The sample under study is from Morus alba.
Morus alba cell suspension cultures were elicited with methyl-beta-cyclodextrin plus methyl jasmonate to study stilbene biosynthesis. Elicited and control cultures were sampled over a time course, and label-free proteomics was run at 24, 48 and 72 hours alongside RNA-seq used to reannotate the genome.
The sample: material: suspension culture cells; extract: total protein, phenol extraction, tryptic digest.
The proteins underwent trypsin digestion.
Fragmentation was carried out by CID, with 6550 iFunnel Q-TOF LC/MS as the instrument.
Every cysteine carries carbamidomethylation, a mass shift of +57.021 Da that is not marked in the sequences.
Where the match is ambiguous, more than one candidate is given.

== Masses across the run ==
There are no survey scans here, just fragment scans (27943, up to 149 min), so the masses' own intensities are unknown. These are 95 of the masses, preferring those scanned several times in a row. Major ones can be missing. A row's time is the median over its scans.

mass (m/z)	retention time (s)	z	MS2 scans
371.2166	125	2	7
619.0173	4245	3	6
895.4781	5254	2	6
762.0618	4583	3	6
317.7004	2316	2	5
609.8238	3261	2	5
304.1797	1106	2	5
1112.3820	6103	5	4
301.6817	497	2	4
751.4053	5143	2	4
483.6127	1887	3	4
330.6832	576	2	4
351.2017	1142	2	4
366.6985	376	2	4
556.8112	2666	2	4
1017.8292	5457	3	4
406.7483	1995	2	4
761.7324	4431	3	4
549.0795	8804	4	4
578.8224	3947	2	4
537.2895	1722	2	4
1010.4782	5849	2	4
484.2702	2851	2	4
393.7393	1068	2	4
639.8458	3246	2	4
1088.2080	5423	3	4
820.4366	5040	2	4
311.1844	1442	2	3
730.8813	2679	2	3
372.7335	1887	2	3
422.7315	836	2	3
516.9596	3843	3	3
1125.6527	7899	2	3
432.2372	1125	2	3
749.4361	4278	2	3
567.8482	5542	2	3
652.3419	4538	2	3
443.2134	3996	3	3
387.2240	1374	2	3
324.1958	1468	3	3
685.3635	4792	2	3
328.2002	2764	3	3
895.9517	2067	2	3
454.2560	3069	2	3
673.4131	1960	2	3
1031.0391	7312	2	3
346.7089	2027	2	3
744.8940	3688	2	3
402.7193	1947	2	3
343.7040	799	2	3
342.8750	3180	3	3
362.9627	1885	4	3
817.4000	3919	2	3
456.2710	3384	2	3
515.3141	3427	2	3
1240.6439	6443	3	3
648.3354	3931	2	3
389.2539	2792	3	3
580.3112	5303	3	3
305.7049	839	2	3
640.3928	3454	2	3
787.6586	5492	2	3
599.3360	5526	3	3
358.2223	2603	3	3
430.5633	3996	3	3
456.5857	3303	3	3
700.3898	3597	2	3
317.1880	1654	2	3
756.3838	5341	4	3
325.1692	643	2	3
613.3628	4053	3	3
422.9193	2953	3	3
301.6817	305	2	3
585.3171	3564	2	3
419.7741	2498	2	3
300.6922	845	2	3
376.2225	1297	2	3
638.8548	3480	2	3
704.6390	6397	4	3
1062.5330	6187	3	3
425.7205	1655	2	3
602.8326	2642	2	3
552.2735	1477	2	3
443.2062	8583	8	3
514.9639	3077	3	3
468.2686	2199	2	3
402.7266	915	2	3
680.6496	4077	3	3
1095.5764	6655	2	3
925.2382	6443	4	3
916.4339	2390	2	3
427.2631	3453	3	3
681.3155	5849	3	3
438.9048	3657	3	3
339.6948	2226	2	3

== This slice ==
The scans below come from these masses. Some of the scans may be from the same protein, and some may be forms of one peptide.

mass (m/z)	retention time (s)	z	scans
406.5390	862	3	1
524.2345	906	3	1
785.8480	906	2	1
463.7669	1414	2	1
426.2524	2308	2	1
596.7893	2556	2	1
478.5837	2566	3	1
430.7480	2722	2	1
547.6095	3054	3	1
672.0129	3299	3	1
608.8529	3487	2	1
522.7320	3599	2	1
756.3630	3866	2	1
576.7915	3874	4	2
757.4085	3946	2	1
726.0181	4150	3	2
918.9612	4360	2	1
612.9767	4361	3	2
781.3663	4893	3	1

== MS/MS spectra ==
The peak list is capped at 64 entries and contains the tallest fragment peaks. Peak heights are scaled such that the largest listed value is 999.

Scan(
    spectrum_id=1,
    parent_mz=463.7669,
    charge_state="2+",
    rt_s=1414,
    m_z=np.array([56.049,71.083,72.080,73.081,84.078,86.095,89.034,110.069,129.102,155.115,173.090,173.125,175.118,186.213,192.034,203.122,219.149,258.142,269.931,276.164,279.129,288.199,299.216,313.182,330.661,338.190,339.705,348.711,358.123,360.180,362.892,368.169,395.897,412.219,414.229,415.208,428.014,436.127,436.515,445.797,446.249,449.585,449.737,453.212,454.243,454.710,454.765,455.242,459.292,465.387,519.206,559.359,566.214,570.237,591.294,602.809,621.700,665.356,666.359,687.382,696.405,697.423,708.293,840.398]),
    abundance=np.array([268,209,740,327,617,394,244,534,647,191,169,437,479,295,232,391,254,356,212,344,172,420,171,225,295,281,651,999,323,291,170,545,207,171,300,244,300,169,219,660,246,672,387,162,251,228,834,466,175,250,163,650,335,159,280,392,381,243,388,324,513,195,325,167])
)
Peptide: VMHTVALR
Estimated probability: 0.98
Source protein: Pyruvate kinase (L484_023313, W9RWF7, Morus notabilis)
Fragment annotation:
ion	m/z
V immonium	72.080
L/I immonium	86.095
H immonium	110.069
y1	175.118
a2	203.122
y2	288.199
y6-H2O++	339.705
y6++	348.711
b3	368.169
y7++	414.229
p-H2O++	454.765
p-NH3++	455.242
y5	559.359
y6	696.405

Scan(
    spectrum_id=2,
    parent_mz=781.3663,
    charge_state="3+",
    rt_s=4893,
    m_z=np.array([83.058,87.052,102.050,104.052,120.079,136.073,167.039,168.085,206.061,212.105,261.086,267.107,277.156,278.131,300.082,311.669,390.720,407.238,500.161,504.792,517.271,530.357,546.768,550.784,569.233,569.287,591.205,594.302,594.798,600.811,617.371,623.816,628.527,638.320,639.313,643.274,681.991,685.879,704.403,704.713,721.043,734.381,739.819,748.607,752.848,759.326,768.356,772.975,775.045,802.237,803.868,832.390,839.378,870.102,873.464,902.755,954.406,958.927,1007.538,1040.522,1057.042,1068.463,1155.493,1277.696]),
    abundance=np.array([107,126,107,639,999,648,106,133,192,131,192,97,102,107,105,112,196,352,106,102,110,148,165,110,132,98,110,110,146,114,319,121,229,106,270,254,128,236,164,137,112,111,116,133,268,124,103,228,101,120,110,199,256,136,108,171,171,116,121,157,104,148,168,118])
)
Peptide: HGVLPIYMEFSNDAEETFSR
Estimated probability: 0.99
Source protein: Pyruvate kinase (L484_023313, W9RWF7, Morus notabilis)
Fragment annotation:
ion	m/z
M immonium	104.052
F immonium	120.079
Y immonium	136.073
internal IY	277.156
b7++	390.720
b4	407.238
y10-H2O++	569.233
b10++	594.302
b6	617.371
y5	639.313
y11-NH3++	643.274
y6	768.356
y7	839.378
y8	954.406
b17-NH3++	958.927
b9	1040.522
y9	1068.463
y10	1155.493

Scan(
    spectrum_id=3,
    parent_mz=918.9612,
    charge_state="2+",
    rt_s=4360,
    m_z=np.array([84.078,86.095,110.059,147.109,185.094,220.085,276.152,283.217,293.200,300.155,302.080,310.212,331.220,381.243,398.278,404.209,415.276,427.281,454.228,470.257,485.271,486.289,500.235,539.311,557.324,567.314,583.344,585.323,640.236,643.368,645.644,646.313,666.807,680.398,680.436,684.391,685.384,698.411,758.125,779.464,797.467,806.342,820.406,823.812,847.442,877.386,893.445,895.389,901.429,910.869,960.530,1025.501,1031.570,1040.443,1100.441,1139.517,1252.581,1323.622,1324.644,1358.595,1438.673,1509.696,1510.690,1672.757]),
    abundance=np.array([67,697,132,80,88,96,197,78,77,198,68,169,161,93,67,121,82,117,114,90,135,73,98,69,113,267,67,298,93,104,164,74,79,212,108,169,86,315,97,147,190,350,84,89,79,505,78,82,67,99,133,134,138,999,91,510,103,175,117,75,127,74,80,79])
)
Peptide: LTLADALVYACNQGAEK
Estimated probability: 0.99
Source protein: Leucine aminopeptidase 3 (L484_002874, W9RX96, Morus notabilis)
Fragment annotation:
ion	m/z
L/I immonium	86.095
y2	276.152
internal LAD	300.155
b3-H2O	310.212
b4-H2O	381.243
y4	404.209
a6	557.324
b6-H2O	567.314
b6	585.323
y6	646.313
b7-H2O	680.398
b7	698.411
b8-H2O	779.464
b8	797.467
y7	806.342
y8	877.386
b9	960.530
b10	1031.570
y9	1040.443
y10	1139.517
y11	1252.581
y12	1323.622
y13	1438.673
y14	1509.696
y14 13C	1510.690

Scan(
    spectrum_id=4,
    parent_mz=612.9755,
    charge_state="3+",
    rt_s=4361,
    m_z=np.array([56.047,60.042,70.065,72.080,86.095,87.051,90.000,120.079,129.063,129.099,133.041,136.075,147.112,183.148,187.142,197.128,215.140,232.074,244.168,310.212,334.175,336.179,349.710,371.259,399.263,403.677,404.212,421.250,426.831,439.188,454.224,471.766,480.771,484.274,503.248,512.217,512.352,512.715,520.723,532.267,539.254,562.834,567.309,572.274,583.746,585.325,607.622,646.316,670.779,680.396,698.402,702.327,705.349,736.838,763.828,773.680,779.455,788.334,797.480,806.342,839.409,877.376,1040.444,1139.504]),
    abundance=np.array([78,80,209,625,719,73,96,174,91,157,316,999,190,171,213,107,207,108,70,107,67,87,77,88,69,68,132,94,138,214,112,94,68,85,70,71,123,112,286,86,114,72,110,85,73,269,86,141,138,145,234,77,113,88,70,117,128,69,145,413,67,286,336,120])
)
The same neutral mass as scan 3, in a different charge state and at about the same time. Recurring here: that scan's b7, b8, y4, y6, y7, y8, y9 and y10.
Peptide: LTLADALVYACNQGAEK
Estimated probability: 0.99
Source protein: Leucine aminopeptidase 3 (L484_002874, W9RX96, Morus notabilis)
Fragment annotation:
ion	m/z
V immonium	72.080
L/I immonium	86.095
C(cam) immonium	133.041
Y immonium	136.075
y1	147.112
a2	187.142
b2-H2O	197.128
b2	215.140
internal AC	232.074
b3-H2O	310.212
internal VYA	334.175
b4	399.263
y7++	403.677
y4	404.212
y8++	439.188
y9-NH3++	512.217
y9++	520.723
y5	532.267
b6-H2O	567.309
b6	585.325
y6	646.316
b7-H2O	680.396
b7	698.402
b8-H2O	779.455
y7-H2O	788.334
b8	797.480
y7	806.342
y8	877.376
y9	1040.444
y10	1139.504

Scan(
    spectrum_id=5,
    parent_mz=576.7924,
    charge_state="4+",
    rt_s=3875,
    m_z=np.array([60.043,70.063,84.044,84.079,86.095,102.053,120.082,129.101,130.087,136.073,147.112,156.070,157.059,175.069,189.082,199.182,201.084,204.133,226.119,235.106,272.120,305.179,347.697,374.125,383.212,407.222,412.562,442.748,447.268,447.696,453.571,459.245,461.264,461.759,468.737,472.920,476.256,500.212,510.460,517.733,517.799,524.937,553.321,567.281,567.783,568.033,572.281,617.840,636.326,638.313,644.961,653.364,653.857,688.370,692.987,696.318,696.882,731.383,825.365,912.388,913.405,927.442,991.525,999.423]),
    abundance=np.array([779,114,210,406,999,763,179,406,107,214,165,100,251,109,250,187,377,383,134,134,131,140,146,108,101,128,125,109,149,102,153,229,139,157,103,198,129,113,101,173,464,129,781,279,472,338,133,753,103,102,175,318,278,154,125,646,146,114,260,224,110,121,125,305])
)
Peptide: KLDSHLGGLLAEASSEEDFTGK
Estimated probability: 0.99
Source protein: Leucine aminopeptidase 3 (L484_002874, W9RX96, Morus notabilis)
Fragment annotation:
ion	m/z
S immonium	60.043
E-H2O immonium	84.044
K-NH3 immonium	84.079
L/I immonium	86.095
E immonium	102.053
F immonium	120.082
y1-H2O	129.101
y1-NH3	130.087
y1	147.112
internal SS-H2O	157.059
internal SS	175.069
internal AE	201.084
y2	204.133
y3	305.179
b6++	347.697
y8-H2O++	447.696
b9++	461.264
y9++	500.212
b10++	517.799
b11++	553.321
y5	567.281
p-H2O++++	572.281
b12++	617.840
b13++	653.364
b14-NH3++	688.370
y6	696.318
b14++	696.882
b15-H2O++	731.383
y7	825.365
y8	912.388
y9	999.423

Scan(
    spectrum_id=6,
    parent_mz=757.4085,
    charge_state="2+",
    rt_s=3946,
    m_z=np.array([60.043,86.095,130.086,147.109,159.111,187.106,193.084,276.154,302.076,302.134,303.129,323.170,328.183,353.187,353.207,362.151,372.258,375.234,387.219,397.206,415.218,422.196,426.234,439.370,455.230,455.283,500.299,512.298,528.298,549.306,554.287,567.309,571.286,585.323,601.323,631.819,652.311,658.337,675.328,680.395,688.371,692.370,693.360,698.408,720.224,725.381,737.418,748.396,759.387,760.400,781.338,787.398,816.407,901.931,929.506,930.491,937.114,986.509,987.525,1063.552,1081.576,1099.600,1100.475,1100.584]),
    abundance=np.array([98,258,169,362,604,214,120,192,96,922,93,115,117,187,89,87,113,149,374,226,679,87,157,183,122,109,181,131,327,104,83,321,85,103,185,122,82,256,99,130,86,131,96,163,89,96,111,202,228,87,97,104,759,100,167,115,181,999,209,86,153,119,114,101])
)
Peptide: SVDILGLGTGPEVEK
Estimated probability: 0.99
Source protein: Leucine aminopeptidase 3 (L484_002874, W9RX96, Morus notabilis)
Fragment annotation:
ion	m/z
S immonium	60.043
L/I immonium	86.095
y1-NH3	130.086
a2	159.111
b2	187.106
y2	276.154
b3	302.134
internal VDI	328.183
b4-H2O	397.206
b4	415.218
b5	528.298
b6-H2O	567.309
b6	585.323
y5	601.323
y6	658.337
b7-H2O	680.395
b7	698.408
b8-H2O	737.418
p-H2O++	748.396
y7	759.387
y8	816.407
y9	929.506
y10	986.509
y11-H2O	1081.576
y11	1099.600

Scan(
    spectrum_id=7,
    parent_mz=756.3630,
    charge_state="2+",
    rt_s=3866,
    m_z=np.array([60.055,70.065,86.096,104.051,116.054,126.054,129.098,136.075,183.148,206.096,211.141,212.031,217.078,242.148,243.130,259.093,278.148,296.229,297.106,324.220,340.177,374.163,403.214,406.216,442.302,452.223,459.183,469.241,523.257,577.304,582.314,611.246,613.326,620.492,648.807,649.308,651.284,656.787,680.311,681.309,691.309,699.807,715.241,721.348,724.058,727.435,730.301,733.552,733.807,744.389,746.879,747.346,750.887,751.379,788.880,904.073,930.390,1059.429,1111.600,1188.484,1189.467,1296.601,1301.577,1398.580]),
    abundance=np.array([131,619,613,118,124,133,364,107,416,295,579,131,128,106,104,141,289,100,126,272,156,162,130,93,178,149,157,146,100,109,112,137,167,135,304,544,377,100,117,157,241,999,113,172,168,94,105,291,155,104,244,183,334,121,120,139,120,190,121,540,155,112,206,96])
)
Peptide: LPLEESYWESMK
Estimated probability: 0.99
Source protein: Leucine aminopeptidase 3 (L484_002874, W9RX96, Morus notabilis)
Fragment annotation:
ion	m/z
P immonium	70.065
L/I immonium	86.096
M immonium	104.051
Y immonium	136.075
a2	183.148
b2	211.141
internal LE	243.130
internal EE	259.093
y2	278.148
a3	296.229
b3	324.220
b5	582.314
y10++	651.284
y5	680.311
y11-NH3++	691.309
y11++	699.807
p-H2O++	747.346
y7	930.390
y8	1059.429
y9	1188.484
y10	1301.577

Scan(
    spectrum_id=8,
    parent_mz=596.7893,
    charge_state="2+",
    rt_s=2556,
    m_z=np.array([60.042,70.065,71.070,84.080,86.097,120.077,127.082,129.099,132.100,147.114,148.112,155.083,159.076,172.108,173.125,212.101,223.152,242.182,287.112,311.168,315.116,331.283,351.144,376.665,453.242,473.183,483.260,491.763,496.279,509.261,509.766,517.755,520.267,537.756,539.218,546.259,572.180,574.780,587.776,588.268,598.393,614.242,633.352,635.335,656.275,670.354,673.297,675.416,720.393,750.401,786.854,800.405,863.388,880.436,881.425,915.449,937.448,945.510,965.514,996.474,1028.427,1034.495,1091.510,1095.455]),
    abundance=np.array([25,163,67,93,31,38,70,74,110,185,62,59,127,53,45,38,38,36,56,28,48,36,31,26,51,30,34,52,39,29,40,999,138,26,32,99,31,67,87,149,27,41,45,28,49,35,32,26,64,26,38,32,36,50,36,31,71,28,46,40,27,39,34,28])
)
Peptide: TGPGCSIELMK
Estimated probability: 0.99
Source protein: Leucine aminopeptidase 3 (L484_002874, W9RX96, Morus notabilis)
Fragment annotation:
ion	m/z
P immonium	70.065
K-NH3 immonium	84.080
L/I immonium	86.097
y1	147.114
internal GP	155.083
b2	159.076
internal GPG	212.101
b5	473.183
y9++	517.755
y10-NH3++	537.756
y10++	546.259
p-H2O++	587.776
p-NH3++	588.268
y5	633.352
b7	673.297
y6	720.393
y7-NH3	863.388
y7	880.436
y8	937.448
y9	1034.495
y10	1091.510

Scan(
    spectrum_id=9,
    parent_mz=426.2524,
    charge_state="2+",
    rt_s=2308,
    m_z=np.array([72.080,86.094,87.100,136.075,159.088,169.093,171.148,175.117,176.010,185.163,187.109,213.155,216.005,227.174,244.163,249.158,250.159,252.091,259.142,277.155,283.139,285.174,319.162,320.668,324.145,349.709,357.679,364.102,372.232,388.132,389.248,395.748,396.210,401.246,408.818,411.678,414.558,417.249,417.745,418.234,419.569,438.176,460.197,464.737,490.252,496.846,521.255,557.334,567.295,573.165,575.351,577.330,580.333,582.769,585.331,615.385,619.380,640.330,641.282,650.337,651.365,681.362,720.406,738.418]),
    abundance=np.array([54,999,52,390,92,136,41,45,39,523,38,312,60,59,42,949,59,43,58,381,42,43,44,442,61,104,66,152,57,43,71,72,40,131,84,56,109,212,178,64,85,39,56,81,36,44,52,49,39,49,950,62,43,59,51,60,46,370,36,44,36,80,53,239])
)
Peptide: LYSVLTR
Estimated probability: 0.85
Source protein: Branched-chain-amino-acid aminotransferase (L484_007773, W9RKD9, Morus notabilis)
Fragment annotation:
ion	m/z
V immonium	72.080
L/I immonium	86.094
Y immonium	136.075
y1	175.117
internal SV	187.109
a2	249.158
b2-H2O	259.142
b2	277.155
y3	389.248
p-H2O++	417.249
p-NH3++	417.745
y5-H2O	557.334
y5	575.351
y6-H2O	720.406
y6	738.418

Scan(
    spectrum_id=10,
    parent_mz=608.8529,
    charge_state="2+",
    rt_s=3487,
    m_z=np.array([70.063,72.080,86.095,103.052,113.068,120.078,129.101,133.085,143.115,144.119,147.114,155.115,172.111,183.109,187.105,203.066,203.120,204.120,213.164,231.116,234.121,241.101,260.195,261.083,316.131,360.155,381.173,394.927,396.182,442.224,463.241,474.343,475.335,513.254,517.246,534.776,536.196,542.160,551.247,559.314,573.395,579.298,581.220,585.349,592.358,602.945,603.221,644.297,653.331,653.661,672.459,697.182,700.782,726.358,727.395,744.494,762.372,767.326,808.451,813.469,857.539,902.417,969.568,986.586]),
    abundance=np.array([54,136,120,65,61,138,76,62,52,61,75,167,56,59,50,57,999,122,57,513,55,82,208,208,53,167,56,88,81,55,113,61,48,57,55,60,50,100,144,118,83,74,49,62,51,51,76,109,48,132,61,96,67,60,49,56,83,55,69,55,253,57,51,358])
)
Peptide: VMEGGAVVLTLK
Estimated probability: 0.99
Source protein: SART-1 family protein DOT2 (L484_015280, W9RQZ6, Morus notabilis)
Fragment annotation:
ion	m/z
V immonium	72.080
L/I immonium	86.095
y1-H2O	129.101
y1	147.114
a2	203.120
b2	231.116
y2	260.195
b3	360.155
y11++	559.314
y5	573.395
b7	644.297
y6	672.459
y9	857.539
y10-NH3	969.568
y10	986.586

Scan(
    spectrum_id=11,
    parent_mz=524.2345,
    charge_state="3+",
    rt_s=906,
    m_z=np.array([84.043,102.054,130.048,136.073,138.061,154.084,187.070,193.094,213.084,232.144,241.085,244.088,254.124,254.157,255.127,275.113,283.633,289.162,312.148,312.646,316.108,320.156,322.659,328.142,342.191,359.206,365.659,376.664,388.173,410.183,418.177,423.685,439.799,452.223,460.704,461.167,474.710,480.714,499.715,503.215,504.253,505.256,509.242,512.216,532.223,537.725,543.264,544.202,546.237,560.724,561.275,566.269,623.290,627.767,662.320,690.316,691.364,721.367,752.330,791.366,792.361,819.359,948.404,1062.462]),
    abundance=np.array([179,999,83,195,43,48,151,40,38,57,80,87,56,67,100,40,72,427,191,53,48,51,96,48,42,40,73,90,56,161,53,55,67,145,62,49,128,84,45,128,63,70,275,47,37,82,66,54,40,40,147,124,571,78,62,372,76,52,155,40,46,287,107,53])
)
Peptide: RPSYGEEEGGGYGGR
Estimated probability: 0.99
Source protein: Pro-resilin (L484_013569, W9QPR4, Morus notabilis)
Fragment annotation:
ion	m/z
E-H2O immonium	84.043
E immonium	102.054
Y immonium	136.073
internal GE	187.070
y2	232.144
b2	254.157
y5++	255.127
y6++	283.633
y3	289.162
y7++	312.148
y8++	376.664
b7++	410.183
y4	452.223
b8++	474.710
b9++	503.215
b4	504.253
y5	509.242
b5-H2O	543.264
b5	561.275
y6	566.269
y7	623.290
a6	662.320
b6	690.316
y8	752.330
a7	791.366
b7	819.359
b8	948.404
b10	1062.462

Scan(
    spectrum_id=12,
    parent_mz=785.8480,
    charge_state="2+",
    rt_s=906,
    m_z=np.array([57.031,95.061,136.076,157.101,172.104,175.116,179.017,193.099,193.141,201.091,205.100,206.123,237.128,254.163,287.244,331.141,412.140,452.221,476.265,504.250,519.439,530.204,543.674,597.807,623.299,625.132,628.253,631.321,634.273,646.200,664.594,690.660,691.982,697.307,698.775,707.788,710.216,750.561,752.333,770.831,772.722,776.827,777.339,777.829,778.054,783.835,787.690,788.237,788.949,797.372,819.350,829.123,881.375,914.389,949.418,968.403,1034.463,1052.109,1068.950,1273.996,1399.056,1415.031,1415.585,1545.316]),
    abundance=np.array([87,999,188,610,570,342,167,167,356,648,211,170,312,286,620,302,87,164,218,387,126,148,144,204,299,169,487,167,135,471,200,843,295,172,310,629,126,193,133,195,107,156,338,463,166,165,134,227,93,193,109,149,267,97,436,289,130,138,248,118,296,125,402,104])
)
The same neutral mass as scan 11, in a different charge state and at about the same time. Shared peaks include scan 11's b2, b4, b7, y4, y7 and y8.
Peptide: RPSYGEEEGGGYGGR
Estimated probability: 0.99
Source protein: Pro-resilin (L484_013569, W9QPR4, Morus notabilis)
Fragment annotation:
ion	m/z
Y immonium	136.076
y1	175.116
b2	254.163
y4	452.221
b4	504.250
y7	623.299
b14++	698.775
y14++	707.788
y8	752.333
p-H2O++	776.827
p-NH3++	777.339
b7	819.350
y9	881.375

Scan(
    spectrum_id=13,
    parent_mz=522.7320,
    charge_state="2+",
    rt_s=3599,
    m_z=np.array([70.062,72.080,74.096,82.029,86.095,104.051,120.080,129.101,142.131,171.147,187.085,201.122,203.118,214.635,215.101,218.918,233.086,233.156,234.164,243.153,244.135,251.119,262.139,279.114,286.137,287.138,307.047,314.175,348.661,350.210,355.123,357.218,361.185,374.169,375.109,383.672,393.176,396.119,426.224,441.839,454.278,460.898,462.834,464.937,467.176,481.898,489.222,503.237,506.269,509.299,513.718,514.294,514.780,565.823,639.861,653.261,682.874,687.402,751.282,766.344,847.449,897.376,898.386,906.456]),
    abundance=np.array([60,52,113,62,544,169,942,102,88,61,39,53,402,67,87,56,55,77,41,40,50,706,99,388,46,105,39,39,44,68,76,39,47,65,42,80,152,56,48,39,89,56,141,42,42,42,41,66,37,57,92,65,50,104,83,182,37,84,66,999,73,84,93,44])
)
Peptide: FMLEMMDK
Estimated probability: 0.95
Source protein: Ribulose-phosphate 3-epimerase (L484_017617, W9SGF0, Morus notabilis)
Fragment annotation:
ion	m/z
L/I immonium	86.095
M immonium	104.051
F immonium	120.080
y1-H2O	129.101
a2	251.119
y2	262.139
b2	279.114
internal MLE	374.169
y6++	383.672
y3	393.176
b4-H2O	503.237
p-H2O++	513.718
y5	653.261
y6	766.344
y7	897.376
y7 13C	898.386

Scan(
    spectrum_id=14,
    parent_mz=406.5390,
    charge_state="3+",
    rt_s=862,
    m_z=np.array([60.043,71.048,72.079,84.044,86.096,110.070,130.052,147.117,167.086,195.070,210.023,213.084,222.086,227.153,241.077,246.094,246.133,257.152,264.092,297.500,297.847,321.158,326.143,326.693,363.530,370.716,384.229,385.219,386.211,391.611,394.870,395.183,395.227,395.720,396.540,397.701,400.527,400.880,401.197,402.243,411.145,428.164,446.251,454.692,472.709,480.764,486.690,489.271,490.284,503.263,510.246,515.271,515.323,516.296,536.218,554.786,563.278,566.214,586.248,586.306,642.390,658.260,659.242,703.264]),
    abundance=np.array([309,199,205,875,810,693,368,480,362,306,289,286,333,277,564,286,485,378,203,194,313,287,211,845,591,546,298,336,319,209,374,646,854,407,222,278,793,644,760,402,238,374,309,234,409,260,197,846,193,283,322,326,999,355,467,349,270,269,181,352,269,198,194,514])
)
Peptide: [-17.0265]-QESTHHIQVR
Estimated probability: 0.99
Source protein: Pyruvate kinase (L484_023313, W9RWF7, Morus notabilis)
Fragment annotation:
ion	m/z
S immonium	60.043
V immonium	72.079
a1	84.044
L/I immonium	86.096
H immonium	110.070
a2	213.084
b2	241.077
y7+++	297.500
internal STH	326.143
y5++	326.693
y3-H2O	384.229
y3-NH3	385.219
y6++	395.227
p-H2O+++	400.527
y3	402.243
b4-H2O	411.145
b8++	472.709
y8++	489.271
y4	515.323
b5	566.214
b6	703.264

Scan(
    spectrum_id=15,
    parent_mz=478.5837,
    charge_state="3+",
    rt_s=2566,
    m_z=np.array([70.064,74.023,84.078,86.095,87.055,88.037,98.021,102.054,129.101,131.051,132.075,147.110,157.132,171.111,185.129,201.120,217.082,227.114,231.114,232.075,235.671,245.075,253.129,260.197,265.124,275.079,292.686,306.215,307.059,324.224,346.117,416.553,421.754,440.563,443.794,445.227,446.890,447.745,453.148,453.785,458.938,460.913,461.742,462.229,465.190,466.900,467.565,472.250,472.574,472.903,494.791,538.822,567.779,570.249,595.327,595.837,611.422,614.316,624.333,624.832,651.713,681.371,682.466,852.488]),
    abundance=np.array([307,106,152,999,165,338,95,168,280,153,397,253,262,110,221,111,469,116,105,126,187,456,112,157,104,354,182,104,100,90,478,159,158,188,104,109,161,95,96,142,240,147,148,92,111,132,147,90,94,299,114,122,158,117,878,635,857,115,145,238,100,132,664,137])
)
Peptide: DENSKFENPILK
Estimated probability: 0.98
Source protein: Leucine aminopeptidase 3 (L484_002874, W9RX96, Morus notabilis)
Fragment annotation:
ion	m/z
P immonium	70.064
L/I immonium	86.095
N immonium	87.055
a1	88.037
E immonium	102.054
y1-H2O	129.101
y1	147.110
a2	217.082
y4++	235.671
b2	245.075
y2	260.197
y5++	292.686
internal PIL	324.224
p-H2O+++	472.574
p-NH3+++	472.903
y8++	494.791
y10++	595.327

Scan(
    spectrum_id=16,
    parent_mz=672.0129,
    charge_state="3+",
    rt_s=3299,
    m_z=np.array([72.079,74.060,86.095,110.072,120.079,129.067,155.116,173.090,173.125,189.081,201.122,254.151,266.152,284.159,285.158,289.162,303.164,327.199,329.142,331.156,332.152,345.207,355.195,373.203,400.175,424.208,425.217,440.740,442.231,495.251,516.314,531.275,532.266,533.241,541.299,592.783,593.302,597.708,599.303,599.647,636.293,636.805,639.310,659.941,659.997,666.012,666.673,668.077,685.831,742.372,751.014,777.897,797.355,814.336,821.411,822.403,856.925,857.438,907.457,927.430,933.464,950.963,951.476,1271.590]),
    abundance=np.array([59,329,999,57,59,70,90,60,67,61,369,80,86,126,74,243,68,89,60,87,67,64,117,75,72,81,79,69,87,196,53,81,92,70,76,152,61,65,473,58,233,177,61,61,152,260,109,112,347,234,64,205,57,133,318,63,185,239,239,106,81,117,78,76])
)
Peptide: LSTASAIVSGTVLGTHDDNR
Estimated probability: 0.99
Source protein: Leucine aminopeptidase 3 (L484_002874, W9RX96, Morus notabilis)
Fragment annotation:
ion	m/z
V immonium	72.079
T immonium	74.060
L/I immonium	86.095
H immonium	110.072
internal TA	173.090
a2	173.125
b2	201.122
b3-H2O	284.159
y2	289.162
b4-H2O	355.195
b4	373.203
b5-H2O	442.231
b6	531.275
y11++	592.783
y12++	636.293
p-H2O+++	666.012
y13++	685.831
y14++	742.372
y15++	777.897
y7	814.336
y16++	821.411
y17++	856.925
y18++	907.457
y8	927.430
y19++	950.963
y12	1271.590

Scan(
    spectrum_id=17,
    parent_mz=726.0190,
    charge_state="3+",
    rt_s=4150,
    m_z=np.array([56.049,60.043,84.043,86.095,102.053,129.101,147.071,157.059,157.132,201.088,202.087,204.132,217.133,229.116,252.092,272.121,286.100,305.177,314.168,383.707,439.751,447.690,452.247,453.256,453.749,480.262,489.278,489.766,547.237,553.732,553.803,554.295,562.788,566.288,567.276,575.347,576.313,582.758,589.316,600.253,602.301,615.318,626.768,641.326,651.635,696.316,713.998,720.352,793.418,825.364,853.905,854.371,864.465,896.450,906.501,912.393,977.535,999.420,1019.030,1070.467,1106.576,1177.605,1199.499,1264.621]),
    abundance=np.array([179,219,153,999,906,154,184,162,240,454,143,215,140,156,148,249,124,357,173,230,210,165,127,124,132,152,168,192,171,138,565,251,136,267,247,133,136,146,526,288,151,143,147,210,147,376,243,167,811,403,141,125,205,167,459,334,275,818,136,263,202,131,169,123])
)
Against scan 5, the neutral mass is about 128.11 Da lighter. Recurring here: that scan's y2, y3, y5, y6, y7, y8 and y9. Shifted by that mass, divided by the ion's charge: scan 5's b10++ to 453.749 (b9++ here), b11++ to 489.278 (b10++ here), b13++ to 589.316 (b12++ here).
Peptide: LDSHLGGLLAEASSEEDFTGK
Estimated probability: 0.99
Source protein: Leucine aminopeptidase 3 (L484_002874, W9RX96, Morus notabilis)
Fragment annotation:
ion	m/z
S immonium	60.043
E-H2O immonium	84.043
L/I immonium	86.095
E immonium	102.053
y1-H2O	129.101
y2	204.132
b2	229.116
internal AEA	272.121
y3	305.177
internal LAE	314.168
y8-H2O++	447.690
y4	452.247
b9++	453.749
b10-H2O++	480.262
b10++	489.278
b11++	553.803
b5	566.288
y5	567.276
b12++	589.316
y11++	600.253
y12-H2O++	626.768
y6	696.316
p-NH3+++	720.352
b8	793.418
y7	825.364
b17-H2O++	853.905
b9	906.501
y8	912.393
b10	977.535
y9	999.420
y10	1070.467
b11	1106.576
b12	1177.605
y11	1199.499

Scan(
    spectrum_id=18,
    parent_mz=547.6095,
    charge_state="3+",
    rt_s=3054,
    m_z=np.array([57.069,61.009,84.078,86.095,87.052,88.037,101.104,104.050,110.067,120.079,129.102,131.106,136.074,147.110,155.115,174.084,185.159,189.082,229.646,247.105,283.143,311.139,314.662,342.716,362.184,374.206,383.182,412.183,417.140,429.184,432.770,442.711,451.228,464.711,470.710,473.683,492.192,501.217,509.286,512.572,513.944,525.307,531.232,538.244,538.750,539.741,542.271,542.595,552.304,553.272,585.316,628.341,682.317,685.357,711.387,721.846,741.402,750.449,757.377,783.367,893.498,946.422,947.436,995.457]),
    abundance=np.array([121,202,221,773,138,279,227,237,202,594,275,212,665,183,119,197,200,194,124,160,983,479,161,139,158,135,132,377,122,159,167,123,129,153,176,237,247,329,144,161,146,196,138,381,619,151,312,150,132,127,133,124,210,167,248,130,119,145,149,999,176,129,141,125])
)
Peptide: KAEDLAGNMWQHLK
Estimated probability: 0.90
Source protein: GRAM domain-containing protein (L484_026039, W9R7Z9, Morus notabilis)
Fragment annotation:
ion	m/z
L/I immonium	86.095
D immonium	88.037
M immonium	104.050
y1-H2O	129.102
y1	147.110
b6++	314.662
y4	525.307
b6	628.341
b12-H2O++	682.317
b7	685.357
y5	711.387
Another precursor seems to contribute: FYTEAFGMK (2+), giving b3 412.183, y5 553.272, y7 783.367, y8 946.422

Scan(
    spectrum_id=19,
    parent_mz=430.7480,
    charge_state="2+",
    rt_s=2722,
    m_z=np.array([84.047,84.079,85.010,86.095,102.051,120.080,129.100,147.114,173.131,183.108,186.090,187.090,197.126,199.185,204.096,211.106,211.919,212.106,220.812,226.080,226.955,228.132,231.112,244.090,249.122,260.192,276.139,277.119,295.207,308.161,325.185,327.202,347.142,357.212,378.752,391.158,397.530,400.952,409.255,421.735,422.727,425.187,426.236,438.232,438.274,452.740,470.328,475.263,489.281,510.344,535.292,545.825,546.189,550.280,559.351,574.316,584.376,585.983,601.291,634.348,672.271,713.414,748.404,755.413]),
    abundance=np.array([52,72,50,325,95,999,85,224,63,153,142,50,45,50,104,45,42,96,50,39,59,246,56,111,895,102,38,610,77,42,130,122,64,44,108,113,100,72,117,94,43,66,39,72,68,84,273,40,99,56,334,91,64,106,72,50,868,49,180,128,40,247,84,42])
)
Peptide: FENPILK
Estimated probability: 0.90
Source protein: Leucine aminopeptidase 3 (L484_002874, W9RX96, Morus notabilis)
Fragment annotation:
ion	m/z
K-NH3 immonium	84.079
L/I immonium	86.095
F immonium	120.080
y1-H2O	129.100
y1	147.114
internal EN-H2O	226.080
internal EN	244.090
a2	249.122
y2	260.192
b2	277.119
internal NPI	325.185
y6++	357.212
b3	391.158
p-H2O++	421.735
y4	470.328
y5	584.376
b5	601.291
y6	713.414

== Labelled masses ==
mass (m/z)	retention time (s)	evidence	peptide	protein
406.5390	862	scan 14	[-17.0265]-QESTHHIQVR	Pyruvate kinase (W9RWF7)
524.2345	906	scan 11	RPSYGEEEGGGYGGR	Pro-resilin (W9QPR4)
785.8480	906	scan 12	RPSYGEEEGGGYGGR	Pro-resilin (W9QPR4)
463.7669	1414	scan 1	VMHTVALR	Pyruvate kinase (W9RWF7)
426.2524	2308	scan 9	LYSVLTR	Branched-chain-amino-acid aminotransferase (W9RKD9)
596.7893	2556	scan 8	TGPGCSIELMK	Leucine aminopeptidase 3 (W9RX96)
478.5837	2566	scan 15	DENSKFENPILK	Leucine aminopeptidase 3 (W9RX96)
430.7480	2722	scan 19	FENPILK	Leucine aminopeptidase 3 (W9RX96)
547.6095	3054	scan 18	KAEDLAGNMWQHLK	GRAM domain-containing protein (W9R7Z9)
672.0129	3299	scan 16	LSTASAIVSGTVLGTHDDNR	Leucine aminopeptidase 3 (W9RX96)
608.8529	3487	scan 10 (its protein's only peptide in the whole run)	VMEGGAVVLTLK	SART-1 family protein DOT2 (W9RQZ6) (rests on one peptide)
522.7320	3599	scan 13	FMLEMMDK	Ribulose-phosphate 3-epimerase (W9SGF0)
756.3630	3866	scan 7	LPLEESYWESMK	Leucine aminopeptidase 3 (W9RX96)
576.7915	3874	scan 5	KLDSHLGGLLAEASSEEDFTGK	Leucine aminopeptidase 3 (W9RX96)
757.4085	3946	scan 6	SVDILGLGTGPEVEK	Leucine aminopeptidase 3 (W9RX96)
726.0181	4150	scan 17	LDSHLGGLLAEASSEEDFTGK	Leucine aminopeptidase 3 (W9RX96)
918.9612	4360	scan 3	LTLADALVYACNQGAEK	Leucine aminopeptidase 3 (W9RX96)
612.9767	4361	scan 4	LTLADALVYACNQGAEK	Leucine aminopeptidase 3 (W9RX96)
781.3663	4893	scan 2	HGVLPIYMEFSNDAEETFSR	Pyruvate kinase (W9RWF7)

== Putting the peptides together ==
- Scans 1, 2 and 14: 3 peptides of Pyruvate kinase (L484_023313, W9RWF7, Morus notabilis). These scans cover residues 425-432, 512-531 and 561-570 of its 608 residues.
- Scans 3, 4, 5, 6, 7, 8, 15, 16, 17 and 19: 9 peptides of Leucine aminopeptidase 3 (L484_002874, W9RX96, Morus notabilis). These scans cover residues 105-138, 205-224, 236-250, 361-371, 438-454 and 501-512 of its 579 residues.